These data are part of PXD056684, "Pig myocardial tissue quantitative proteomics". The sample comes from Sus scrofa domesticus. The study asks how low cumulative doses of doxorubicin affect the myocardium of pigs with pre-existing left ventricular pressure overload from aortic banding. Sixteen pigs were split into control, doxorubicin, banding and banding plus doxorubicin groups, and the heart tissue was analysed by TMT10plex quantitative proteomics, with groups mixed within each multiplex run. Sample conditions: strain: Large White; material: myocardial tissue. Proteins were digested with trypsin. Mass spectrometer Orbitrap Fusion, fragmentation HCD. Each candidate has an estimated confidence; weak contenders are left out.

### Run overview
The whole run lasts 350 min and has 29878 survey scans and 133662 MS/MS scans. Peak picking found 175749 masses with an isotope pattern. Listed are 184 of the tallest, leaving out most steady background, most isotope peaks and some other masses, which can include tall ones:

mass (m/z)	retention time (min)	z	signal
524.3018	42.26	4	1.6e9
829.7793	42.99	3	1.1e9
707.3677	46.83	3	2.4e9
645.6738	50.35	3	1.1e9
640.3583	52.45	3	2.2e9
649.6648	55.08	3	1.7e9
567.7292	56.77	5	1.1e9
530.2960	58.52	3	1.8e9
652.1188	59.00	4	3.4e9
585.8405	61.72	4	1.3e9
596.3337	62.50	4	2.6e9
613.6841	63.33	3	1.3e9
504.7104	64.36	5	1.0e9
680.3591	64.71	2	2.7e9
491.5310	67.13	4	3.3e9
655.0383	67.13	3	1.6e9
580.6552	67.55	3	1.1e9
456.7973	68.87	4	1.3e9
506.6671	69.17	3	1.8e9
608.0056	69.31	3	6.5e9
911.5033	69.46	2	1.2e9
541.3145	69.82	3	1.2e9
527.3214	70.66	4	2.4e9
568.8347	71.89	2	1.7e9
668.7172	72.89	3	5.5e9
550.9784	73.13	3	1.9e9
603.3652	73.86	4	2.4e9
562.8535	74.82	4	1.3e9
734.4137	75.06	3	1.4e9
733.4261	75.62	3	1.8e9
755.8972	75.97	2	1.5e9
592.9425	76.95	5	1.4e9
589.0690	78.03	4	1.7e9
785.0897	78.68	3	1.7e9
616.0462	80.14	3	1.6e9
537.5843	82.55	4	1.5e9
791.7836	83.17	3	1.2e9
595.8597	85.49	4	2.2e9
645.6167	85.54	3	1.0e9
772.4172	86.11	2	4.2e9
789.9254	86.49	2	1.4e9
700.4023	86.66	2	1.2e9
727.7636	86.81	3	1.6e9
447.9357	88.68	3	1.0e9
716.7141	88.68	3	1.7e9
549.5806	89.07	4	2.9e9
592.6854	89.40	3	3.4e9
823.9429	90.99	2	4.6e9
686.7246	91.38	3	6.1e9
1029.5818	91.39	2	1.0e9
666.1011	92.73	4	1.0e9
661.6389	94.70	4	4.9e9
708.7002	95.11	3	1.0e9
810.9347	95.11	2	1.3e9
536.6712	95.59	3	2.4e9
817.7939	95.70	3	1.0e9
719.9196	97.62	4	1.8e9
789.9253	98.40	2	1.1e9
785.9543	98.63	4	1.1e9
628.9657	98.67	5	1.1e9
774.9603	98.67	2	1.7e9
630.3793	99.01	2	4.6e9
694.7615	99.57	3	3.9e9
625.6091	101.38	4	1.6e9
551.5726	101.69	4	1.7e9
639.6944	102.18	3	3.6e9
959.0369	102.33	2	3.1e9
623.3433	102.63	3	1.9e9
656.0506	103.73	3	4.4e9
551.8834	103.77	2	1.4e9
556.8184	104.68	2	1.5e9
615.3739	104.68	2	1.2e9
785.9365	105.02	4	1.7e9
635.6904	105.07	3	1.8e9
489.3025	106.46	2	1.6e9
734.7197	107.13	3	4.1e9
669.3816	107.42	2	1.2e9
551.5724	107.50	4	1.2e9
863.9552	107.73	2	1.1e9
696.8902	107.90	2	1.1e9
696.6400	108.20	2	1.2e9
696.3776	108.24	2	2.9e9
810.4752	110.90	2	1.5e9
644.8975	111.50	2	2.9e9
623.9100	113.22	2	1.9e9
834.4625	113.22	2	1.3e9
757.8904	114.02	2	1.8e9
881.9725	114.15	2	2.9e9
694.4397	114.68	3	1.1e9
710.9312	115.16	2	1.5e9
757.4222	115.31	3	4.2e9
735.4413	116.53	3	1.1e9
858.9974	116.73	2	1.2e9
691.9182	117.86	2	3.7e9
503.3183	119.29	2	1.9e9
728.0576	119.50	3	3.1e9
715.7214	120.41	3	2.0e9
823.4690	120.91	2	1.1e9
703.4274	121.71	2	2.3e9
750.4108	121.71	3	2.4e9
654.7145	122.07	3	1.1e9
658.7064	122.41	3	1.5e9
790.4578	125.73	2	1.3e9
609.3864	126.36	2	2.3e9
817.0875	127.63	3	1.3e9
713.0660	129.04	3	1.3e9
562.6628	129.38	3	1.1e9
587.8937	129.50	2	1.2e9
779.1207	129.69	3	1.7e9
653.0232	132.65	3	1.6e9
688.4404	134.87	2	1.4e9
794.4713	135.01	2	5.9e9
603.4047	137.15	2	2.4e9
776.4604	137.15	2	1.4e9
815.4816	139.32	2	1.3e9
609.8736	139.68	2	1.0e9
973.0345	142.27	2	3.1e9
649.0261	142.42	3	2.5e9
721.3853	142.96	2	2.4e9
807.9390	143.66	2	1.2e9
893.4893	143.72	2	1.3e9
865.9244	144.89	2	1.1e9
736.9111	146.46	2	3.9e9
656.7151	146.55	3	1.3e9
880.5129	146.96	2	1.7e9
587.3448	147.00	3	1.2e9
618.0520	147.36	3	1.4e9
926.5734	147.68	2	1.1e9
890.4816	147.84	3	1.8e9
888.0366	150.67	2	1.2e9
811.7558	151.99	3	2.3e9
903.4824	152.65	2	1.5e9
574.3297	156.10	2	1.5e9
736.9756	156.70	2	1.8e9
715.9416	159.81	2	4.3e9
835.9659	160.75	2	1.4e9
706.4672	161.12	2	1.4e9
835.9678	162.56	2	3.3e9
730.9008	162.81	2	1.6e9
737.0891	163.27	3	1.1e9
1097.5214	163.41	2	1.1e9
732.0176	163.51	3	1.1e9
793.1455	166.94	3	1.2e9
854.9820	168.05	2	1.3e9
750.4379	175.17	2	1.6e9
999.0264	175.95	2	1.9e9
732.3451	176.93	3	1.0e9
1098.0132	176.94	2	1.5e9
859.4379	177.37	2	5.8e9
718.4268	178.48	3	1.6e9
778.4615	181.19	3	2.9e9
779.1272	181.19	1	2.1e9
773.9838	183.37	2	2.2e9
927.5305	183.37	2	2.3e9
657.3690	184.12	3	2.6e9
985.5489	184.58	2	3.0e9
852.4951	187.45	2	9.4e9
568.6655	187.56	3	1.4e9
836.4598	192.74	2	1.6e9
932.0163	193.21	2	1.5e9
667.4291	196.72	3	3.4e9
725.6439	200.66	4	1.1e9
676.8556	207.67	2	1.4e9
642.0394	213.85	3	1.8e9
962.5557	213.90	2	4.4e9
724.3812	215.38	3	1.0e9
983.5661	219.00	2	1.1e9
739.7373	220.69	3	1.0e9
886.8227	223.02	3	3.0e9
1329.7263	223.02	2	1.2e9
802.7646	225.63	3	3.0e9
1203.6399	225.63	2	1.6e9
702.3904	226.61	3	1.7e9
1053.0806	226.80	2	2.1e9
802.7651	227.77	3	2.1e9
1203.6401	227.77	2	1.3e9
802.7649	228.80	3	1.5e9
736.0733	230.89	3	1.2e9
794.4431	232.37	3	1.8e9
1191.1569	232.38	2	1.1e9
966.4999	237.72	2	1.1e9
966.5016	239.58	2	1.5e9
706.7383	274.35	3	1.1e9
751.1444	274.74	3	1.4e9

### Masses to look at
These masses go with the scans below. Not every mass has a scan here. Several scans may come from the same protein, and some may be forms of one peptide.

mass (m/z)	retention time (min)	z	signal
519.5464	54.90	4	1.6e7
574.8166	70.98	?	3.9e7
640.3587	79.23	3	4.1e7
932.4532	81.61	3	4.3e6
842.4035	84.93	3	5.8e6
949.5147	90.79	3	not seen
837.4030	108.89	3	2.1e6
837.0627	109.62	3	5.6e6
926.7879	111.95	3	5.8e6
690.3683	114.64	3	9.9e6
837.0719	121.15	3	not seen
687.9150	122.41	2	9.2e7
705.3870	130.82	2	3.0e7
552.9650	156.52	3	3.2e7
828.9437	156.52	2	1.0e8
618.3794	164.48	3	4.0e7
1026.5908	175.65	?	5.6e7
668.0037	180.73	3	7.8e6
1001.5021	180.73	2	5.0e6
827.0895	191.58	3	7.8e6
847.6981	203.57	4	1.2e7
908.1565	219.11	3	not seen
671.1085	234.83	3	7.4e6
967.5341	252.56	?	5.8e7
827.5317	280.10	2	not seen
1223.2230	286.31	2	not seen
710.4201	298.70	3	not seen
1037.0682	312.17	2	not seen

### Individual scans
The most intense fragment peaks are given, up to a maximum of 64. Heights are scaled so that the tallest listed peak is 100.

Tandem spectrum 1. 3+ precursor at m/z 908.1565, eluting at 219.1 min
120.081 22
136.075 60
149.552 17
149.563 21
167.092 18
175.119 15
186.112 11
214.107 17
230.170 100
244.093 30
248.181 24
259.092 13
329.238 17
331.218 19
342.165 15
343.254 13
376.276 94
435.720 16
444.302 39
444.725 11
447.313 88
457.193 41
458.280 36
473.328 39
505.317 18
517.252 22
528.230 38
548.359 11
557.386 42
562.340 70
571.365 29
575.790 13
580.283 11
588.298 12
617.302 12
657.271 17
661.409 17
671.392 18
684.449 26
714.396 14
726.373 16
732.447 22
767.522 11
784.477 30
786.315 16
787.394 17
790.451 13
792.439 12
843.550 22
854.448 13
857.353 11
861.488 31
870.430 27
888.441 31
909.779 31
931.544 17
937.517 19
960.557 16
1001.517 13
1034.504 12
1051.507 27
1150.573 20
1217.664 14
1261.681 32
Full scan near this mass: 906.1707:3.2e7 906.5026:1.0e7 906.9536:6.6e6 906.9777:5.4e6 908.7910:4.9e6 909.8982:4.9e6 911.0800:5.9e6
Candidate sequences:
#1 [+229.1629]-EEQ[+0.9840]RDYVFYLAVGNYRLK[+229.1629] [weak, 50%]
Labelled peaks:
- 376.276: y1 +K[+229.1629]
- 617.302: b3 +[+229.1629]-EEQ[+0.9840]
- 888.441: b5 +RD
- 444.725: b5++
- 1051.507: b6 +Y
- 1150.573: b7 +V
- 575.790: b7++
- 787.394: b10++ +FYL
- 870.430: b5-H2O
- 435.720: b5-H2O++
- 517.252: b6-H2O++
- 331.218: a1
- 120.081: imm F
- 136.075: imm Y

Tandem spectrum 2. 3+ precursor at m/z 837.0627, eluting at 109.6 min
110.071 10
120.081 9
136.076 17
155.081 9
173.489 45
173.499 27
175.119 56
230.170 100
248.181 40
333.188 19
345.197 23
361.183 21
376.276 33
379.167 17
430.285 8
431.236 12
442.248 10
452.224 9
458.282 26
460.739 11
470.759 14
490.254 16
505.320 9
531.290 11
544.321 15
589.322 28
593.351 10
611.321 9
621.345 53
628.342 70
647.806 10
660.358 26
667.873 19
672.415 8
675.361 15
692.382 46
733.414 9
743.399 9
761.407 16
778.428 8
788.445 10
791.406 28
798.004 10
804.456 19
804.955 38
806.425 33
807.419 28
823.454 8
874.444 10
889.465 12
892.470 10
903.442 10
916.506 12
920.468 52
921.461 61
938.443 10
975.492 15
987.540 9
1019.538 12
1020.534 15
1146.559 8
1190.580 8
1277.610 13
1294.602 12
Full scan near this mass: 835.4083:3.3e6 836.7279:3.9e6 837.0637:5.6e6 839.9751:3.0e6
Candidate sequences:
#1 [+229.1629]-EMVATQQEM[+15.9949]NDAQLMLQQR [strong, 90%]
Labelled peaks:
- 175.119: y1 +R
- 431.236: y3 +QQ
- 544.321: y4 +L
- 675.361: y5 +M
- 788.445: y6 +L
- 916.506: y7 +Q
- 987.540: y8 +A
- 490.254: b2 +[+229.1629]-EM
- 589.322: b3 +V
- 660.358: b4 +A
- 761.407: b5 +T
- 889.465: b6 +Q
- 1146.559: b8 +QE
- 743.399: b5-H2O
- 733.414: a5
- 230.170: tag ion

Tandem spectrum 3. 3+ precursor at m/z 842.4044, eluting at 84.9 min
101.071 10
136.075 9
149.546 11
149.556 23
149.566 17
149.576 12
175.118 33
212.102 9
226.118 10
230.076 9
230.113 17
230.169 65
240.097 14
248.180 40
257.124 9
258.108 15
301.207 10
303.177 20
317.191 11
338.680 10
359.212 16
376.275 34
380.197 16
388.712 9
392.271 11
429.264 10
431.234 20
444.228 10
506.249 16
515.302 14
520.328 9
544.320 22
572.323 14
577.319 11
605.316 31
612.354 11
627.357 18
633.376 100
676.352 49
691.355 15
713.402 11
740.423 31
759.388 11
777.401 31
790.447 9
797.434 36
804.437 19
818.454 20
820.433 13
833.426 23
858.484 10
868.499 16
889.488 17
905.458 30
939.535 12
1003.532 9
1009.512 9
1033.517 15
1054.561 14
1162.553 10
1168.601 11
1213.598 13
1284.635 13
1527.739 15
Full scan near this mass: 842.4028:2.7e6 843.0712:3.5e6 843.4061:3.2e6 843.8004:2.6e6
Relative to scan 2, the neutral mass is about 16.03 Da heavier. The peaks in common include scan 2's y1, y3 and y4.
Candidate sequences:
#1 [+229.1629]-EM[+15.9949]VATQQEMNDAQLM[+15.9949]LQQR [very strong, 99%]
Labelled peaks:
- 175.118: y1 +R
- 303.177: y2 +Q
- 431.234: y3 +Q
- 544.320: y4 +L
- 691.355: y5 +M[+15.9949]
- 804.437: y6 +L
- 1003.532: y8 +AQ
- 359.212: b1 +[+229.1629]-E
- 506.249: b2 +M[+15.9949]
- 605.316: b3 +V
- 676.352: b4 +A
- 777.401: b5 +T
- 905.458: b6 +Q
- 1033.517: b7 +Q
- 1162.553: b8 +E
- 627.357: y5-CH4SO
- 868.499: y7-CH4SO
- 939.535: y8-CH4SO
- 1054.561: y9-CH4SO
- 1168.601: y10-CH4SO
- 612.354: b4-CH4SO
- 713.402: b5-CH4SO
- 759.388: b5-H2O
- 577.319: a3
- 101.071: imm Q
- 230.169: tag ion

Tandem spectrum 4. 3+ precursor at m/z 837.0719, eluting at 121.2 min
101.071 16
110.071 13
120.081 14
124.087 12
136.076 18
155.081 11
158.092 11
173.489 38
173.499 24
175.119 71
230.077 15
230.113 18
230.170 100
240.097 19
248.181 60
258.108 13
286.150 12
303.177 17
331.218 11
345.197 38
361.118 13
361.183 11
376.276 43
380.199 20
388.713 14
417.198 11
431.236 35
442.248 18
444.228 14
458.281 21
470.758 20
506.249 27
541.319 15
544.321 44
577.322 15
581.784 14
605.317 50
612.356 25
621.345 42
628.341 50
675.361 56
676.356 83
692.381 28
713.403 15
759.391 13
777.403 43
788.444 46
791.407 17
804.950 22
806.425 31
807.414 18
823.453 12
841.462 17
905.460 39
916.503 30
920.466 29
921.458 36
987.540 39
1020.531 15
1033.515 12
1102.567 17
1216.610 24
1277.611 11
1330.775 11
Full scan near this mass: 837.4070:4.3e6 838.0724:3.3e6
The same precursor as scan 2, but 12 min later. A modification may sit on another residue here, which would move the fragments between the two sites. Recurring here: scan 2's y1, y3, y4, y5, y6, y7 and y8.
Candidate sequences:
#1 [+229.1629]-EM[+15.9949]VATQQEMNDAQLMLQQR [very strong, 99%]
Labelled peaks:
- 175.119: y1 +R
- 303.177: y2 +Q
- 431.236: y3 +Q
- 544.321: y4 +L
- 675.361: y5 +M
- 788.444: y6 +L
- 916.503: y7 +Q
- 987.540: y8 +A
- 1102.567: y9 +D
- 1216.610: y10 +N
- 506.249: b2 +[+229.1629]-EM[+15.9949]
- 605.317: b3 +V
- 676.356: b4 +A
- 777.403: b5 +T
- 905.460: b6 +Q
- 1033.515: b7 +Q
- 158.092: y1-NH3
- 286.150: y2-NH3
- 442.248: b2-CH4SO
- 541.319: b3-CH4SO
- 612.356: b4-CH4SO
- 713.403: b5-CH4SO
- 759.391: b5-H2O
- 841.462: b6-CH4SO
- 331.218: a1
- 577.322: a3
- 230.077: int. ND
- 230.113: int. TQ
- 240.097: int. QE-H2O
- 258.108: int. QE
- 361.118: int. MND
- 444.228: int. AQLM
- 101.071: imm Q
- 230.170: tag ion

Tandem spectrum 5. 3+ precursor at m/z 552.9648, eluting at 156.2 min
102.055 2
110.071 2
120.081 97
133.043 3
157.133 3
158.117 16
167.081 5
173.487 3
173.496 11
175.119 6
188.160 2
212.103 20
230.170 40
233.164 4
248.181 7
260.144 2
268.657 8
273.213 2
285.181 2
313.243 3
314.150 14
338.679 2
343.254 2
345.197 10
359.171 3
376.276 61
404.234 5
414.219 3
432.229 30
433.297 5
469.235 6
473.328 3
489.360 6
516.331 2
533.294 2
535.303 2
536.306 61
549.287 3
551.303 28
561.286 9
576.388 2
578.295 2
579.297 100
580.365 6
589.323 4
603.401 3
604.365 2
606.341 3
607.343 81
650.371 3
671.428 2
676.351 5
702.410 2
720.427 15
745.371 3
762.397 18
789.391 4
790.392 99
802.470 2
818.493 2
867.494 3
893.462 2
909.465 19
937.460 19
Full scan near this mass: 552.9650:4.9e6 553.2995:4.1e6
Candidate sequences:
#1 [+229.1629]-DSFPNFLAC[+57.0215]K[+229.1629] [very strong, 99%]
Labelled peaks:
- 376.276: y1 +K[+229.1629]
- 536.306: y2 +C[+57.0215]
- 268.657: y2++
- 607.343: y3 +A
- 720.427: y4 +L
- 867.494: y5 +F
- 345.197: b1 +[+229.1629]-D
- 432.229: b2 +S
- 579.297: b3 +F
- 676.351: b4 +P
- 790.392: b5 +N
- 937.460: b6 +F
- 260.144: y2-NH3++
- 414.219: b2-H2O
- 561.286: b3-H2O
- 404.234: a2
- 551.303: a3
- 762.397: a5
- 909.465: a6
- 212.103: int. PN
- 359.171: int. FPN
- 120.081: imm F
- 133.043: imm C(cam)
- 230.170: tag ion

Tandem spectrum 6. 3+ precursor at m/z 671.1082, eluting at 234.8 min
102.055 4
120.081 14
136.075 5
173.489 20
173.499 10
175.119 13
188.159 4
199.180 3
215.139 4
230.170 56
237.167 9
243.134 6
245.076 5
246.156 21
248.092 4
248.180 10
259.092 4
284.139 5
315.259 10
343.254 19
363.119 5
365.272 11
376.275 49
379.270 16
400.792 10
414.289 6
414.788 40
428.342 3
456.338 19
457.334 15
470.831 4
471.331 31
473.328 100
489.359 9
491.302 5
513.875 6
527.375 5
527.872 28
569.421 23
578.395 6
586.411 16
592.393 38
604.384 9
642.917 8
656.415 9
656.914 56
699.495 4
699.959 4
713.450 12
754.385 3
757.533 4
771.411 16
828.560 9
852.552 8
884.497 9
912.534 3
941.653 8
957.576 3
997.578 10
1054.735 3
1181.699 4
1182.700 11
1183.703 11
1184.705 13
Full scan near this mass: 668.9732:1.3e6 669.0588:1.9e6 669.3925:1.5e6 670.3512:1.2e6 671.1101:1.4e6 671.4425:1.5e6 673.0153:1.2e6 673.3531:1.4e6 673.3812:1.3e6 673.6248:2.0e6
Candidate sequences:
#1 [+229.1629]-K[+229.1629]GLALLEELLPK[+229.1629] [very strong, 99%]
Labelled peaks:
- 376.275: y1 +K[+229.1629]
- 473.328: y2 +P
- 237.167: y2++
- 586.411: y3 +L
- 699.495: y4 +L
- 957.576: y6 +EE
- 757.533: b3 +[+229.1629]-K[+229.1629]GL
- 379.270: b3++
- 414.788: b4++ +A
- 941.653: b5 +L
- 471.331: b5++
- 1054.735: b6 +L
- 527.872: b6++
- 592.393: b7++ +E
- 656.914: b8++ +E
- 713.450: b9++ +L
- 215.139: int. LE-CO
- 243.134: int. LE
- 259.092: int. EE
- 102.055: imm E
- 230.170: tag ion

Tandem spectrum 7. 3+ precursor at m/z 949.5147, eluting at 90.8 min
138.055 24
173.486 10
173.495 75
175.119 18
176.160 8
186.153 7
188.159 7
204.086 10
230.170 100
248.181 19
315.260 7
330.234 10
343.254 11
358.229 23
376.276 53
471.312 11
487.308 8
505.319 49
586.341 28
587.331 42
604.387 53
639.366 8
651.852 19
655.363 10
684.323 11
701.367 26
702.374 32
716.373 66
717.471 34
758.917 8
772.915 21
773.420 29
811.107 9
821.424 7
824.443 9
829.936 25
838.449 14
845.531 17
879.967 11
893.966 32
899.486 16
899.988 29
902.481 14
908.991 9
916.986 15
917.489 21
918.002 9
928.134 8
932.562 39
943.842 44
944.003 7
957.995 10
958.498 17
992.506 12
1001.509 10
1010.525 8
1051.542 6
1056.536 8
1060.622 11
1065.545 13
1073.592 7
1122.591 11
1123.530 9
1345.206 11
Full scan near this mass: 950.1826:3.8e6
Candidate sequences:
#1 [+229.1629]-QLDDK[+229.1629]DEEINQQSQLVEK[+229.1629] [very strong, 99%]
Labelled peaks:
- 376.276: y1 +K[+229.1629]
- 505.319: y2 +E
- 604.387: y3 +V
- 717.471: y4 +L
- 845.531: y5 +Q
- 932.562: y6 +S
- 1060.622: y7 +Q
- 1073.592: y14++
- 358.229: b1 +[+229.1629]-Q
- 471.312: b2 +L
- 586.341: b3 +D
- 701.367: b4 +D
- 587.331: b6++ +K[+229.1629]D
- 651.852: b7++ +E
- 716.373: b8++ +E
- 772.915: b9++ +I
- 829.936: b10++ +N
- 893.966: b11++ +Q
- 957.995: b12++ +Q
- 1001.509: b13++ +S
- 1065.545: b14++ +Q
- 487.308: y2-H2O
- 1122.591: y15-NH3++
- 821.424: b10-NH3++
- 992.506: b13-H2O++
- 1056.536: b14-H2O++
- 330.234: a1
- 943.842: parent-NH3+++
- 230.170: tag ion
- 773.420: b9++ iso1
- 958.498: b12++ iso1

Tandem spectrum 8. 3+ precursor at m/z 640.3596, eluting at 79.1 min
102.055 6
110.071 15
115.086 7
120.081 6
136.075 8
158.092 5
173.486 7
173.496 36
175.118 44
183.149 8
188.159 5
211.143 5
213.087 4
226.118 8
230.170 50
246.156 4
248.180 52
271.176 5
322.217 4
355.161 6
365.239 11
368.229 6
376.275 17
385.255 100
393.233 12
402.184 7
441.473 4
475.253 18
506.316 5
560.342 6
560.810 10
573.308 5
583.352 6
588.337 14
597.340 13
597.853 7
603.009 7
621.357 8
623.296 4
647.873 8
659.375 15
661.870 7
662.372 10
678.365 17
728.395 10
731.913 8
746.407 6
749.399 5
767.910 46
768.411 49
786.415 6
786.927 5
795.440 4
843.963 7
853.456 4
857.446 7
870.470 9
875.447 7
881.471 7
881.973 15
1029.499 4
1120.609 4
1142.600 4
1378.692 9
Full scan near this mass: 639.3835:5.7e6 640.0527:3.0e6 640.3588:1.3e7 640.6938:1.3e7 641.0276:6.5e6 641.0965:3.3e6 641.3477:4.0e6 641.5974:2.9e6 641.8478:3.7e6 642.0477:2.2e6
Candidate sequences:
#1 [+229.1629]-YLGDASK[+229.1629]EPDPLR [very strong, 99%]
Labelled peaks:
- 175.118: y1 +R
- 385.255: y3 +PL
- 597.340: y5 +PD
- 621.357: y9++
- 393.233: b1 +[+229.1629]-Y
- 506.316: b2 +L
- 678.365: b4 +GD
- 749.399: b5 +A
- 661.870: b8++ +SK[+229.1629]E
- 767.910: b10++ +PD
- 158.092: y1-NH3
- 271.176: y2-NH3
- 368.229: y3-NH3
- 365.239: a1
- 102.055: imm E
- 136.075: imm Y
- 230.170: tag ion
- 662.372: b8++ iso1
- 768.411: b10++ iso1

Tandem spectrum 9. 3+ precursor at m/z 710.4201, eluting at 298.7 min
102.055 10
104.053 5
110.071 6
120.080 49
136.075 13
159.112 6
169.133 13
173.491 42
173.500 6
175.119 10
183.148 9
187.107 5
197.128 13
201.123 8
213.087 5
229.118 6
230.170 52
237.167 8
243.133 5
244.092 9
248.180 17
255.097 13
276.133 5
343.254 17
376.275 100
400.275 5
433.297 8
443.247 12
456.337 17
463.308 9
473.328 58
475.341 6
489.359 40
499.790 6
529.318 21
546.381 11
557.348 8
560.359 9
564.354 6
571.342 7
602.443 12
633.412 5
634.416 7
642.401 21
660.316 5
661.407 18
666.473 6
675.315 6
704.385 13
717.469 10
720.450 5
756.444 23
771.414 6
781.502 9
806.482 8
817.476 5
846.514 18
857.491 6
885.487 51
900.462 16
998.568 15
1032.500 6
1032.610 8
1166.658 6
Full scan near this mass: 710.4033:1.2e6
Candidate sequences:
#1 [+229.1629]-EAVLNELVSVEDLLK[+229.1629] [very strong, 99%]
Labelled peaks:
- 376.275: y1 +K[+229.1629]
- 489.359: y2 +L
- 602.443: y3 +L
- 717.469: y4 +D
- 846.514: y5 +E
- 1032.610: y7 +SV
- 529.318: b3 +[+229.1629]-EAV
- 642.401: b4 +L
- 756.444: b5 +N
- 885.487: b6 +E
- 998.568: b7 +L
- 1166.658: b9-H2O
- 857.491: a6
- 102.055: imm E
- 230.170: tag ion

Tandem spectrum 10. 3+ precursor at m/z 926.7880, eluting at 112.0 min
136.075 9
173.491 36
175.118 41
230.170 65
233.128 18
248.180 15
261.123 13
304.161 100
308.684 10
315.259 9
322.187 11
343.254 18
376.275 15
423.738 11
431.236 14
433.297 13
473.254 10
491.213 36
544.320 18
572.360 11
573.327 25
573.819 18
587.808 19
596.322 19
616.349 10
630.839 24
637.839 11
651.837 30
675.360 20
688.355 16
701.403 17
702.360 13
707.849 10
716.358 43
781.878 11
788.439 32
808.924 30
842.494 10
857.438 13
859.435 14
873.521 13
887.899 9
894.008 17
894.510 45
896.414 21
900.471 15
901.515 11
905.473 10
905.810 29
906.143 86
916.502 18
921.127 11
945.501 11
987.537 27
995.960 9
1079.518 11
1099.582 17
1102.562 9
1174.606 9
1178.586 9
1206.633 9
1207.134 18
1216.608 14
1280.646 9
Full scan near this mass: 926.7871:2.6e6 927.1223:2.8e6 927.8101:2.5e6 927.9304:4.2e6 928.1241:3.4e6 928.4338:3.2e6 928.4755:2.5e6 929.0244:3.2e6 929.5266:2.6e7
Relative to scan 3, this peptide measures about 253.15 Da heavier. The peaks in common include that scan's y1, y3 and y4.
Candidate sequences:
#1 [+229.1629]-EREMVATQQEMNDAQLMLQQR [very strong, 99%]
Labelled peaks:
- 175.118: y1 +R
- 431.236: y3 +QQ
- 544.320: y4 +L
- 675.360: y5 +M
- 788.439: y6 +L
- 916.502: y7 +Q
- 987.537: y8 +A
- 1102.562: y9 +D
- 1216.608: y10 +N
- 945.501: b6
- 473.254: b6++
- 1174.606: b8 +TQ
- 587.808: b8++
- 651.837: b9++ +Q
- 716.358: b10++ +E
- 781.878: b11++ +M
- 896.414: b13++ +ND
- 995.960: b15++ +AQ
- 857.438: b5-NH3
- 707.849: b10-NH3++
- 887.899: b13-NH3++
- 230.170: tag ion

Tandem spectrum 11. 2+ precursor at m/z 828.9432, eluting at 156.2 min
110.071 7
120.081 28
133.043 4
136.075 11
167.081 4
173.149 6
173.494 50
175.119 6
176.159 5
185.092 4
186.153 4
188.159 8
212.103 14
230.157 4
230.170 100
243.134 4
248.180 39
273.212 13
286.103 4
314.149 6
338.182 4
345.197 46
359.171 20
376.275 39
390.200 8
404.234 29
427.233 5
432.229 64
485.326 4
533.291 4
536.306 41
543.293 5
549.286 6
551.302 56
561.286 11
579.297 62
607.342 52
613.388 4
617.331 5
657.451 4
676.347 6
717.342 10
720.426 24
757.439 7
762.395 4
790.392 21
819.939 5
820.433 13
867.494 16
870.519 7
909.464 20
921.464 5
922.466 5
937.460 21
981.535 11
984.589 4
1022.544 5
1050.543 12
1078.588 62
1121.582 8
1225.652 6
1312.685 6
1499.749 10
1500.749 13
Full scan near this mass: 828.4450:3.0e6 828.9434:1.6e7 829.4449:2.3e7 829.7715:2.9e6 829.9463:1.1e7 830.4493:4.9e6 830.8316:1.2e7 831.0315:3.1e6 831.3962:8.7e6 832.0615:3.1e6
Same neutral mass as scan 5, at another charge and at about the same time. Shared peaks include scan 5's b4, b5, b6, y1, y2, y3, y4 and y5.
Candidate sequences:
#1 [+229.1629]-DSFPNFLAC[+57.0215]K[+229.1629] [very strong, 99%]
Labelled peaks:
- 376.275: y1 +K[+229.1629]
- 536.306: y2 +C[+57.0215]
- 607.342: y3 +A
- 720.426: y4 +L
- 867.494: y5 +F
- 981.535: y6 +N
- 1078.588: y7 +P
- 1225.652: y8 +F
- 1312.685: y9 +S
- 345.197: b1 +[+229.1629]-D
- 432.229: b2 +S
- 579.297: b3 +F
- 676.347: b4 +P
- 790.392: b5 +N
- 937.460: b6 +F
- 1050.543: b7 +L
- 1121.582: b8 +A
- 561.286: b3-H2O
- 404.234: a2
- 551.302: a3
- 762.395: a5
- 909.464: a6
- 1022.544: a7
- 819.939: parent-H2O++
- 820.433: parent-NH3++
- 212.103: int. PN
- 359.171: int. FPN
- 543.293: int. PNFLA
- 120.081: imm F
- 133.043: imm C(cam)
- 230.170: tag ion

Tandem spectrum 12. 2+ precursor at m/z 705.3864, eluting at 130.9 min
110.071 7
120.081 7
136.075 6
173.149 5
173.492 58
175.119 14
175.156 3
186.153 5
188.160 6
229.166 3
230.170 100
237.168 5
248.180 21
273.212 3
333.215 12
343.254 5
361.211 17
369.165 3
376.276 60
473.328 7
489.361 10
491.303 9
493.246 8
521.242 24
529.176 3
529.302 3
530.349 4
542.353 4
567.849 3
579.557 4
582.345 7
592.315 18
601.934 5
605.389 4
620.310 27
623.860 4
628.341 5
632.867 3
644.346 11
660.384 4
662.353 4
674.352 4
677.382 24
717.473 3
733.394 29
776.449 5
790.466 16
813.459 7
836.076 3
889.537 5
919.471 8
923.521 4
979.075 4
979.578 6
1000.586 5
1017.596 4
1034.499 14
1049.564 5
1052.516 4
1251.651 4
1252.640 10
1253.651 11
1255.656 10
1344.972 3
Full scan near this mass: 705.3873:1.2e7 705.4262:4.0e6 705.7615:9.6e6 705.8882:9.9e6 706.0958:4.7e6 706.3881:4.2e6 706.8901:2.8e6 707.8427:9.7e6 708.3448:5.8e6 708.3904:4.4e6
Candidate sequences:
#1 [+229.1629]-MC[+57.0215]VIWDK[+229.1629] [very strong, 99%]
Labelled peaks:
- 376.276: y1 +K[+229.1629]
- 491.303: y2 +D
- 677.382: y3 +W
- 790.466: y4 +I
- 889.537: y5 +V
- 1049.564: y6 +C[+57.0215]
- 361.211: b1 +[+229.1629]-M
- 521.242: b2 +C[+57.0215]
- 620.310: b3 +V
- 733.394: b4 +I
- 919.471: b5 +W
- 1034.499: b6 +D
- 333.215: a1
- 493.246: a2
- 592.315: a3
- 230.170: tag ion

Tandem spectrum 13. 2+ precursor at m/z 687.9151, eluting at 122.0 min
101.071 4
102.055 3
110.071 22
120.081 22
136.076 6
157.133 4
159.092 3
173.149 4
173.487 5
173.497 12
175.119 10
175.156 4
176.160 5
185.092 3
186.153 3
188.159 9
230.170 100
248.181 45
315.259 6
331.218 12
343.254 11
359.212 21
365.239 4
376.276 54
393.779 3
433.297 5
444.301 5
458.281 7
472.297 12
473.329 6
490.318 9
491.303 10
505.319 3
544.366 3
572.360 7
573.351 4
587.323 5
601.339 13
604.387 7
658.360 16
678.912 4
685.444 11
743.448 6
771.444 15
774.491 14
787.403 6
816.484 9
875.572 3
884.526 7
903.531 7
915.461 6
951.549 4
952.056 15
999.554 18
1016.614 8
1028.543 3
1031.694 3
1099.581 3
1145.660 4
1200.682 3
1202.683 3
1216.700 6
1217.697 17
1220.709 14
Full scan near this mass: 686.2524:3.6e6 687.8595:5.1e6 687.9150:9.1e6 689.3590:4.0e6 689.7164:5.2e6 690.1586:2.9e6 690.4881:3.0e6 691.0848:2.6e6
Candidate sequences:
#1 [+229.1629]-ELEGLIDK[+229.1629] [very strong, 99%]
Labelled peaks:
- 376.276: y1 +K[+229.1629]
- 491.303: y2 +D
- 604.387: y3 +I
- 774.491: y5 +GL
- 903.531: y6 +E
- 1016.614: y7 +L
- 359.212: b1 +[+229.1629]-E
- 472.297: b2 +L
- 601.339: b3 +E
- 658.360: b4 +G
- 771.444: b5 +L
- 884.526: b6 +I
- 999.554: b7 +D
- 331.218: a1
- 444.301: a2
- 743.448: a5
- 678.912: parent-H2O++
- 102.055: imm E
- 230.170: tag ion

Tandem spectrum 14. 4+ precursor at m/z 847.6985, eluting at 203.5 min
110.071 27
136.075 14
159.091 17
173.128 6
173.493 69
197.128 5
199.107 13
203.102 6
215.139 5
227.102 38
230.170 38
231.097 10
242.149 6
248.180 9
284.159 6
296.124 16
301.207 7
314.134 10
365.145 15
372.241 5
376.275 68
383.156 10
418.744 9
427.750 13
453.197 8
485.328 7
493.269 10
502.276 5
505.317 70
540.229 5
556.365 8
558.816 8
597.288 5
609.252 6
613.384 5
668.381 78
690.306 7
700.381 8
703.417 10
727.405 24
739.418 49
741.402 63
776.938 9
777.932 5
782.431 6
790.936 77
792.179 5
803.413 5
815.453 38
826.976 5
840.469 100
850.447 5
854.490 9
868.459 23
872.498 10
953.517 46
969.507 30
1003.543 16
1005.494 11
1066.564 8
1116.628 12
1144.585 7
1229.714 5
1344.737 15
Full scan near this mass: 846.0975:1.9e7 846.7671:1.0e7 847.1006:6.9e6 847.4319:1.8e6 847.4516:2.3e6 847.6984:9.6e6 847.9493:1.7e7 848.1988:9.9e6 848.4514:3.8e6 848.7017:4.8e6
Candidate sequences:
#1 [+229.1629]-AALAGGTTMIIDHVVPEPESSLTEAYEK[+229.1629] [very strong, 99%]
Labelled peaks:
- 376.275: y1 +K[+229.1629]
- 505.317: y2 +E
- 668.381: y3 +Y
- 739.418: y4 +A
- 868.459: y5 +E
- 969.507: y6 +T
- 301.207: b1 +[+229.1629]-A
- 372.241: b2 +A
- 485.328: b3 +L
- 556.365: b4 +A
- 613.384: b5 +G
- 872.498: b8 +GTT
- 1003.543: b9 +M
- 1116.628: b10 +I
- 1229.714: b11 +I
- 1344.737: b12 +D
- 741.402: b13++ +H
- 790.936: b14++ +V
- 840.469: b15++ +V
- 953.517: b17++ +PE
- 1066.564: b19++ +PE
- 850.447: y5-H2O
- 854.490: b8-H2O
- 1144.585: b21-H2O++
- 197.128: int. VP
- 199.107: int. PE-CO
- 203.102: int. TT
- 215.139: int. LT
- 227.102: int. PE
- 231.097: int. TE
- 242.149: int. LAG
- 296.124: int. PES-H2O
- 314.134: int. PES
- 453.197: int. PEPE
- 540.229: int. PEPES
- 110.071: imm H
- 136.075: imm Y
- 230.170: tag ion

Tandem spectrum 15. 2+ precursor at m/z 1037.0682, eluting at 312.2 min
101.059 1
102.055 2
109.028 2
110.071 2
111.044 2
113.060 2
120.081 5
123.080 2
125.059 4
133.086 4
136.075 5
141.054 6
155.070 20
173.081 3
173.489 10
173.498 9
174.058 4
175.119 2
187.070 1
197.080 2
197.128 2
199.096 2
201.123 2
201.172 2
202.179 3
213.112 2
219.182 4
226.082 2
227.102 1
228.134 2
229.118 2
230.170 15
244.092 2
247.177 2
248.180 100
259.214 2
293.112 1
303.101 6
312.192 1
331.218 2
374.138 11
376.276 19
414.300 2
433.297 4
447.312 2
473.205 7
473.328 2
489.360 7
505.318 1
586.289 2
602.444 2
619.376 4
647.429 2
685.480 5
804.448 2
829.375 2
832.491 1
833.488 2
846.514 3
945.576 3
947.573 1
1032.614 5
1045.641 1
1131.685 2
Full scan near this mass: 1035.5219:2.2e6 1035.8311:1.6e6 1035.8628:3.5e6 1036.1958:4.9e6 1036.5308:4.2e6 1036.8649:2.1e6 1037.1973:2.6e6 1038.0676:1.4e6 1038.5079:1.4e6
Relative to scan 9, this peptide measures about 56.12 Da lighter. Recurring here: that scan's y1, y2, y3, y5 and y7. Moved by the same mass: that scan's b3 to 473.205 (b4 here), b4 to 586.289 (b5 here), b6 to 829.375 (b7 here).
Candidate sequences:
#1 [+42.0106]-MEAVLNELVSVEDLLK[+229.1629] [very strong, 99%]
Labelled peaks:
- 376.276: y1 +K[+229.1629]
- 489.360: y2 +L
- 602.444: y3 +L
- 846.514: y5 +ED
- 945.576: y6 +V
- 1032.614: y7 +S
- 1131.685: y8 +V
- 174.058: b1 +[+42.0106]-M
- 303.101: b2 +E
- 374.138: b3 +A
- 473.205: b4 +V
- 586.289: b5 +L
- 829.375: b7 +NE
- 102.055: imm E
- 230.170: tag ion

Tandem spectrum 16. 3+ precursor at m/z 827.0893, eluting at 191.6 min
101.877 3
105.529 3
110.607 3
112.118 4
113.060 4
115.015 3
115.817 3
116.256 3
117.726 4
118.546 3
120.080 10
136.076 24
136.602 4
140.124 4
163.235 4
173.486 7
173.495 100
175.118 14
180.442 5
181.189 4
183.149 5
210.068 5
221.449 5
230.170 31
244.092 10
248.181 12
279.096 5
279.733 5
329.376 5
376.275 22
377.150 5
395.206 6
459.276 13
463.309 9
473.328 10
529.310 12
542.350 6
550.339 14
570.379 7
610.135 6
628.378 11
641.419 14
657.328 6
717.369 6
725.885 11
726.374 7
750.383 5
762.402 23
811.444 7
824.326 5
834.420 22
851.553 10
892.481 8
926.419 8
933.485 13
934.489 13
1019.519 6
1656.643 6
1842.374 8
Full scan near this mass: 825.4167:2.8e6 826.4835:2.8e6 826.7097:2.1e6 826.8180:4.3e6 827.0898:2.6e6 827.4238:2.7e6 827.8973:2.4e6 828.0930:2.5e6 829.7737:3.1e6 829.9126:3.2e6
Candidate sequences: unknown

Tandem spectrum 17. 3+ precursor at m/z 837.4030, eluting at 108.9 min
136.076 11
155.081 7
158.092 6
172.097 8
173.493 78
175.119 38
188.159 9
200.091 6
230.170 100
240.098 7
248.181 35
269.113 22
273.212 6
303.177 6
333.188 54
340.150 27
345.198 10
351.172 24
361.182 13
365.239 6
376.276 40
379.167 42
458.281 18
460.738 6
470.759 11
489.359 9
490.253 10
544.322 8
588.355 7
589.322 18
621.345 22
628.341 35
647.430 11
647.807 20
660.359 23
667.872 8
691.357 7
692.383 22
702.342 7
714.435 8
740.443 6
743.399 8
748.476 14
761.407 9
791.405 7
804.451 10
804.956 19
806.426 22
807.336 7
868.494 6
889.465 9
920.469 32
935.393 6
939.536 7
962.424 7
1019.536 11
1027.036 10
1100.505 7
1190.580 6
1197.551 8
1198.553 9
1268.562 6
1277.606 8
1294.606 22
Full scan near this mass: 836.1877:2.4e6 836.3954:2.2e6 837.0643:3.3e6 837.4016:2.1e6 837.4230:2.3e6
Candidate sequences:
#1 [+229.1629]-EMVATQQEMNDAQLM[+15.9949]LQQR isolated at M+1 [moderate, 75%]
#2 [+229.1629]-EMVATQQEMN[+0.9840]DAQLM[+15.9949]LQQR [very weak, 15%]
#3 [+229.1629]-EMVATQQEMNDAQ[+0.9840]LM[+15.9949]LQQR [very weak, 10%]
The extra dalton could be deamidation or an isotope peak.
Labelled peaks (best match):
- 175.119: y1 +R
- 303.177: y2 +Q
- 544.322: y4 +LQ
- 691.357: y5 +M[+15.9949]
- 490.253: b2 +[+229.1629]-EM
- 589.322: b3 +V
- 660.359: b4 +A
- 761.407: b5 +T
- 889.465: b6 +Q
- 1277.606: b9 +QEM
- 158.092: y1-NH3
- 740.443: y6-CH4SO
- 939.536: y8-CH4SO
- 743.399: b5-H2O
- 230.170: tag ion

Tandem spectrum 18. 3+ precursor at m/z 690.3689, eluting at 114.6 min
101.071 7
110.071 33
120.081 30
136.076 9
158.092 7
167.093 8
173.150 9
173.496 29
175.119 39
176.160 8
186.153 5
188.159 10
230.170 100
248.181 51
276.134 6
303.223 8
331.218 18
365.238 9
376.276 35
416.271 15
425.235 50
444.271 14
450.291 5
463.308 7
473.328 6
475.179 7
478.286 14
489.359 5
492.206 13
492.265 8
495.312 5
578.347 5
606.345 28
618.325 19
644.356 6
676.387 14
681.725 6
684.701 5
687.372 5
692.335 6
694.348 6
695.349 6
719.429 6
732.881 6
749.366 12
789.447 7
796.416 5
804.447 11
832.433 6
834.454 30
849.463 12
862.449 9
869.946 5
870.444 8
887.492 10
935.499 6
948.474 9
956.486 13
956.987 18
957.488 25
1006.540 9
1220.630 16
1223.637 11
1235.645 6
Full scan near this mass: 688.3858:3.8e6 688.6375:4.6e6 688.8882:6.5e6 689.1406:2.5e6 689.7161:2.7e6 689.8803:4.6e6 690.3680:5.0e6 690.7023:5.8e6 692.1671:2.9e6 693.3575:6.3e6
Candidate sequences:
#1 [+229.1629]-TFDQLTQEESK[+229.1629]ER [moderate, 75%]
Labelled peaks:
- 175.119: y1 +R
- 1006.540: y6
- 1235.645: y8 +TQ
- 618.325: y8++
- 796.416: y11++ +DQL
- 869.946: y12++ +F
- 331.218: b1 +[+229.1629]-T
- 478.286: b2 +F
- 834.454: b5 +DQL
- 935.499: b6 +T
- 158.092: y1-NH3
- 303.223: a1
- 450.291: a2
- 684.701: parent-NH3+++
- 101.071: imm Q
- 120.081: imm F
- 230.170: tag ion
- 870.444: y12++ iso1

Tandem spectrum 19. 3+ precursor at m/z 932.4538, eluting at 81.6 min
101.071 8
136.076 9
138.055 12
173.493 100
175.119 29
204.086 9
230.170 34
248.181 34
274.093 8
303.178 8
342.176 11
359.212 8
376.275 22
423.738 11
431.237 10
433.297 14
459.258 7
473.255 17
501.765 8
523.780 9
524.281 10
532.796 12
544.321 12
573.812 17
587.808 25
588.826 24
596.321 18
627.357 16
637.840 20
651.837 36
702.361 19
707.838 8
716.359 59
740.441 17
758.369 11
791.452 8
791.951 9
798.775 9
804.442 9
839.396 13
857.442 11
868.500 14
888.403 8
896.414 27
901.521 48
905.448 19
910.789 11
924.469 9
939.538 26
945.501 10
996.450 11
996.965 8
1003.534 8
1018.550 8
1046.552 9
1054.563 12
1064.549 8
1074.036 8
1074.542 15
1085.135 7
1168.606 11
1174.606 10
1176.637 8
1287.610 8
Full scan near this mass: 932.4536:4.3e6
Candidate sequences:
#1 [+229.1629]-EREMVATQQEMNDAQLM[+15.9949]LQQR isolated at M+1 [very strong, 98%]
Labelled peaks:
- 175.119: y1 +R
- 303.178: y2 +Q
- 431.237: y3 +Q
- 544.321: y4 +L
- 804.442: y6 +LM[+15.9949]
- 1003.534: y8 +AQ
- 359.212: b1 +[+229.1629]-E
- 945.501: b6
- 473.255: b6++
- 1046.552: b7 +T
- 523.780: b7++
- 1174.606: b8 +Q
- 587.808: b8++
- 651.837: b9++ +Q
- 716.359: b10++ +E
- 896.414: b13++ +MND
- 627.357: y5-CH4SO
- 740.441: y6-CH4SO
- 868.500: y7-CH4SO
- 939.538: y8-CH4SO
- 1054.563: y9-CH4SO
- 1168.606: y10-CH4SO
- 758.369: b4-NH3
- 857.442: b5-NH3
- 1018.550: a7
- 910.789: parent-CH4SO+++
- 101.071: imm Q
- 230.170: tag ion
- 524.281: b7++ iso1

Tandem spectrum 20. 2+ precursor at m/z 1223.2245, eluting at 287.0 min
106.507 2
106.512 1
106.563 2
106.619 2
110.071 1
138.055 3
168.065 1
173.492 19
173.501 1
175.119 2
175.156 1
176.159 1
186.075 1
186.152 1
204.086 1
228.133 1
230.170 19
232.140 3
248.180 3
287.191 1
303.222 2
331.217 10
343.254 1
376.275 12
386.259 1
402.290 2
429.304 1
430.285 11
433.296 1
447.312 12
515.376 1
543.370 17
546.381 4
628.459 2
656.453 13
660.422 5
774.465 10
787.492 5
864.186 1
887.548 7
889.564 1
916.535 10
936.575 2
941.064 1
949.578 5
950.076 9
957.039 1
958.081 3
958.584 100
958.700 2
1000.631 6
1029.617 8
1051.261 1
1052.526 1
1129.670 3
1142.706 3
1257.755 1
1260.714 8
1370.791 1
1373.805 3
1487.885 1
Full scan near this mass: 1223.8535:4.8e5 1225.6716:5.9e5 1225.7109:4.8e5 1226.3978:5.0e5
Candidate sequences: none found

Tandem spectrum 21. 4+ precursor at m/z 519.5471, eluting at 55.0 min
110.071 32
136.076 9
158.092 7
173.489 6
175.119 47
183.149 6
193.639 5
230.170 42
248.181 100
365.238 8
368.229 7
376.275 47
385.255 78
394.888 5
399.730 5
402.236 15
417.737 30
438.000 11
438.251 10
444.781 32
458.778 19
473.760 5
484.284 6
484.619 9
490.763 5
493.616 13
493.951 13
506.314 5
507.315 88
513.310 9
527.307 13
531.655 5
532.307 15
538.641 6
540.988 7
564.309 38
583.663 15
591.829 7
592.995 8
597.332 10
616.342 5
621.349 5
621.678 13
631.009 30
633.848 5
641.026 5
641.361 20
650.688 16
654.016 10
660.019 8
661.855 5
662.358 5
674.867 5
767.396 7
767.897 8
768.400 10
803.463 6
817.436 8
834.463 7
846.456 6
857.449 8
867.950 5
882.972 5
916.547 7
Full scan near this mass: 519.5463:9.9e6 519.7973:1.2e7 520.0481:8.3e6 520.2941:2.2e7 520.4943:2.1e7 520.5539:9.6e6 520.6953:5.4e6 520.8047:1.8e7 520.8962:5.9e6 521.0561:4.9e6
Relative to scan 8, the neutral mass is about 156.10 Da heavier. Recurring here: that scan's y1, y3, y5 and y9++. Shifted by that mass: scan 8's b4 to 834.463 (b5 here).
Candidate sequences:
#1 [+229.1629]-RYLGDASK[+229.1629]EPDPLR [strong, 90%]
Labelled peaks:
- 175.119: y1 +R
- 385.255: y3 +PL
- 597.332: y5 +PD
- 621.349: y9++
- 193.639: b1++ +[+229.1629]-R
- 834.463: b5
- 417.737: b5++
- 493.616: b9+++
- 564.309: b11+++ +PD
- 158.092: y1-NH3
- 368.229: y3-NH3
- 532.307: b2-NH3
- 817.436: b5-NH3
- 136.076: imm Y
- 230.170: tag ion
- 493.951: b9+++ iso1

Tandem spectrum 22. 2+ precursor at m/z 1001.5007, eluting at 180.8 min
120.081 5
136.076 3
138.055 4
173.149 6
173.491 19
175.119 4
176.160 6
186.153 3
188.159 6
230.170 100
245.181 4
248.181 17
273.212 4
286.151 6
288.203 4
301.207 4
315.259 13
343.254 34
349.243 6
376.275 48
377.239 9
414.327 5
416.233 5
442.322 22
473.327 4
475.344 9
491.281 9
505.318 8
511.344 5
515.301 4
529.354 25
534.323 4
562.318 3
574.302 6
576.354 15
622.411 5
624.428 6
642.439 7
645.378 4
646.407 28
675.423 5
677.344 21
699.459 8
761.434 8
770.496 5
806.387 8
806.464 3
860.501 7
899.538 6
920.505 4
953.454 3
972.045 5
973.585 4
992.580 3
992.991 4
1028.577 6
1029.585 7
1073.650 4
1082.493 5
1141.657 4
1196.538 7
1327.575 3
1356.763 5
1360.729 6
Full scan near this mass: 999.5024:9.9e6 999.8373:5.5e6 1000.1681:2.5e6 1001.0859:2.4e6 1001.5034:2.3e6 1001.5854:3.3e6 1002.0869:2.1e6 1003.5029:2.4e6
Candidate sequences:
#1 [+229.1629]-FNADEFENMVAEK[+229.1629] [very strong, 99%]
Labelled peaks:
- 376.275: y1 +K[+229.1629]
- 505.318: y2 +E
- 576.354: y3 +A
- 675.423: y4 +V
- 806.464: y5 +M
- 920.505: y6 +N
- 377.239: b1 +[+229.1629]-F
- 491.281: b2 +N
- 562.318: b3 +A
- 677.344: b4 +D
- 806.387: b5 +E
- 953.454: b6 +F
- 1082.493: b7 +E
- 1196.538: b8 +N
- 1327.575: b9 +M
- 349.243: a1
- 534.323: a3
- 992.991: parent-NH3++
- 120.081: imm F
- 230.170: tag ion

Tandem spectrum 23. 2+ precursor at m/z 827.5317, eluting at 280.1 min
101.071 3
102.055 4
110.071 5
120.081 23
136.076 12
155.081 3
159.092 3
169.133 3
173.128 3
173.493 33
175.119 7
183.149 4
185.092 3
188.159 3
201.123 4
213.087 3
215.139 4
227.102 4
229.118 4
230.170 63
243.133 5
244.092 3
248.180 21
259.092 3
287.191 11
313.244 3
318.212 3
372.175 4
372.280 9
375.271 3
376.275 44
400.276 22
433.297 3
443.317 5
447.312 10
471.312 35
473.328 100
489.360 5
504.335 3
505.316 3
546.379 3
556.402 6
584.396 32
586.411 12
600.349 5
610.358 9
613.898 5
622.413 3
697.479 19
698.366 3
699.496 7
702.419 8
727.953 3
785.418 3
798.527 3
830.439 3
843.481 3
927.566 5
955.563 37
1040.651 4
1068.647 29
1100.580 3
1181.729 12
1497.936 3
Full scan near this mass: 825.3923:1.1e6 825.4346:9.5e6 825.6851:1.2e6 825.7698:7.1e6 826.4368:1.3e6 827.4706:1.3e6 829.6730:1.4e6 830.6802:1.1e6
Against scan 6, the neutral mass is about 357.25 Da lighter. The peaks in common include that scan's y1, y2, y3 and y4. Moved by the same mass: scan 6's b3 to 400.276 (b2 here), b5 to 584.396 (b4 here), b6 to 697.479 (b5 here).
Candidate sequences:
#1 [+229.1629]-GLALLEELLPK[+229.1629] [very strong, 99%]
Labelled peaks:
- 376.275: y1 +K[+229.1629]
- 473.328: y2 +P
- 586.411: y3 +L
- 699.496: y4 +L
- 287.191: b1 +[+229.1629]-G
- 400.276: b2 +L
- 471.312: b3 +A
- 584.396: b4 +L
- 697.479: b5 +L
- 955.563: b7 +EE
- 1068.647: b8 +L
- 1181.729: b9 +L
- 372.280: a2
- 443.317: a3
- 556.402: a4
- 927.566: a7
- 1040.651: a8
- 215.139: int. LE-CO
- 243.133: int. LE
- 259.092: int. EE
- 372.175: int. LEE
- 102.055: imm E
- 230.170: tag ion

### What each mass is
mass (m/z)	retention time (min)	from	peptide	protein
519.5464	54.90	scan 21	[+229.1629]-RYLGDASK[+229.1629]EPDPLR	NDUFB7
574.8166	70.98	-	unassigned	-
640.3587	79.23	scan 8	[+229.1629]-YLGDASK[+229.1629]EPDPLR	NDUFB7
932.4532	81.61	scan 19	[+229.1629]-EREMVATQQEMNDAQLM[+15.9949]LQQR isolated at M+1	NDUFB7
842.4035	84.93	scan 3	[+229.1629]-EM[+15.9949]VATQQEMNDAQLM[+15.9949]LQQR	NDUFB7
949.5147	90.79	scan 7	[+229.1629]-QLDDK[+229.1629]DEEINQQSQLVEK[+229.1629]	KIF5B
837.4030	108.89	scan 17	[+229.1629]-EMVATQQEMNDAQLM[+15.9949]LQQR isolated at M+1 (uncertain)	NDUFB7
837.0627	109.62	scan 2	[+229.1629]-EMVATQQEM[+15.9949]NDAQLMLQQR	NDUFB7
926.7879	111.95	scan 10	[+229.1629]-EREMVATQQEMNDAQLMLQQR	NDUFB7
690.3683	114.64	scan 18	[+229.1629]-TFDQLTQEESK[+229.1629]ER (uncertain)	-
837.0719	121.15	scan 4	[+229.1629]-EM[+15.9949]VATQQEMNDAQLMLQQR	NDUFB7
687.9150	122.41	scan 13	[+229.1629]-ELEGLIDK[+229.1629]	Mitochondrial fission 1 protein (A0A8D1P3K3)
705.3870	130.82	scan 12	[+229.1629]-MC[+57.0215]VIWDK[+229.1629]	Dihydropyrimidinase-related protein 3 (A0A480J4N5)
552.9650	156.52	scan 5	[+229.1629]-DSFPNFLAC[+57.0215]K[+229.1629]	NDUFB7
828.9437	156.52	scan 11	[+229.1629]-DSFPNFLAC[+57.0215]K[+229.1629]	NDUFB7
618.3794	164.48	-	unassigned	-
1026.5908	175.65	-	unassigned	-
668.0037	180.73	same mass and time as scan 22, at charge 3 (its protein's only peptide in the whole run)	[+229.1629]-FNADEFENMVAEK[+229.1629]	RPL10 (rests on one peptide)
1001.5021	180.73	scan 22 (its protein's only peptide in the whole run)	[+229.1629]-FNADEFENMVAEK[+229.1629]	RPL10 (rests on one peptide)
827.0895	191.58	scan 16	unassigned	-
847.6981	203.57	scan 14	[+229.1629]-AALAGGTTMIIDHVVPEPESSLTEAYEK[+229.1629]	Dihydropyrimidinase-related protein 3 (A0A480J4N5)
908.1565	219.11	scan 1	[+229.1629]-EEQ[+0.9840]RDYVFYLAVGNYRLK[+229.1629] (uncertain)	Mitochondrial fission 1 protein (A0A8D1P3K3), if the peptide is right
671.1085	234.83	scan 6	[+229.1629]-K[+229.1629]GLALLEELLPK[+229.1629]	Mitochondrial fission 1 protein (A0A8D1P3K3)
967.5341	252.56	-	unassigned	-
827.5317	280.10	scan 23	[+229.1629]-GLALLEELLPK[+229.1629]	Mitochondrial fission 1 protein (A0A8D1P3K3)
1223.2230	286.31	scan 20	unassigned	-
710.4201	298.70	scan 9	[+229.1629]-EAVLNELVSVEDLLK[+229.1629]	Mitochondrial fission 1 protein (A0A8D1P3K3)
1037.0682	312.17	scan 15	[+42.0106]-MEAVLNELVSVEDLLK[+229.1629]	Mitochondrial fission 1 protein (A0A8D1P3K3)

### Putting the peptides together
- Scans 2, 3, 4, 5, 8, 10, 11, 17, 19 and 21: 5 peptides of NADH dehydrogenase [ubiquinone] 1 beta subcomplex subunit 7 (NDUFB7, F1SCH1). These scans cover residues 8-21, 36-56 and 72-81 of its 137 residues.
- Scans 6, 9, 13, 15 and 23: 5 peptides of Mitochondrial fission 1 protein (A0A8D1P3K3). These scans cover residues 1-16, 53-64 and 109-116 of its 166 residues. Scan 1 may belong here too.
- Scans 12 and 14: 2 peptides of Dihydropyrimidinase-related protein 3 (A0A480J4N5). These scans cover residues 209-236 and 476-482 of its 684 residues.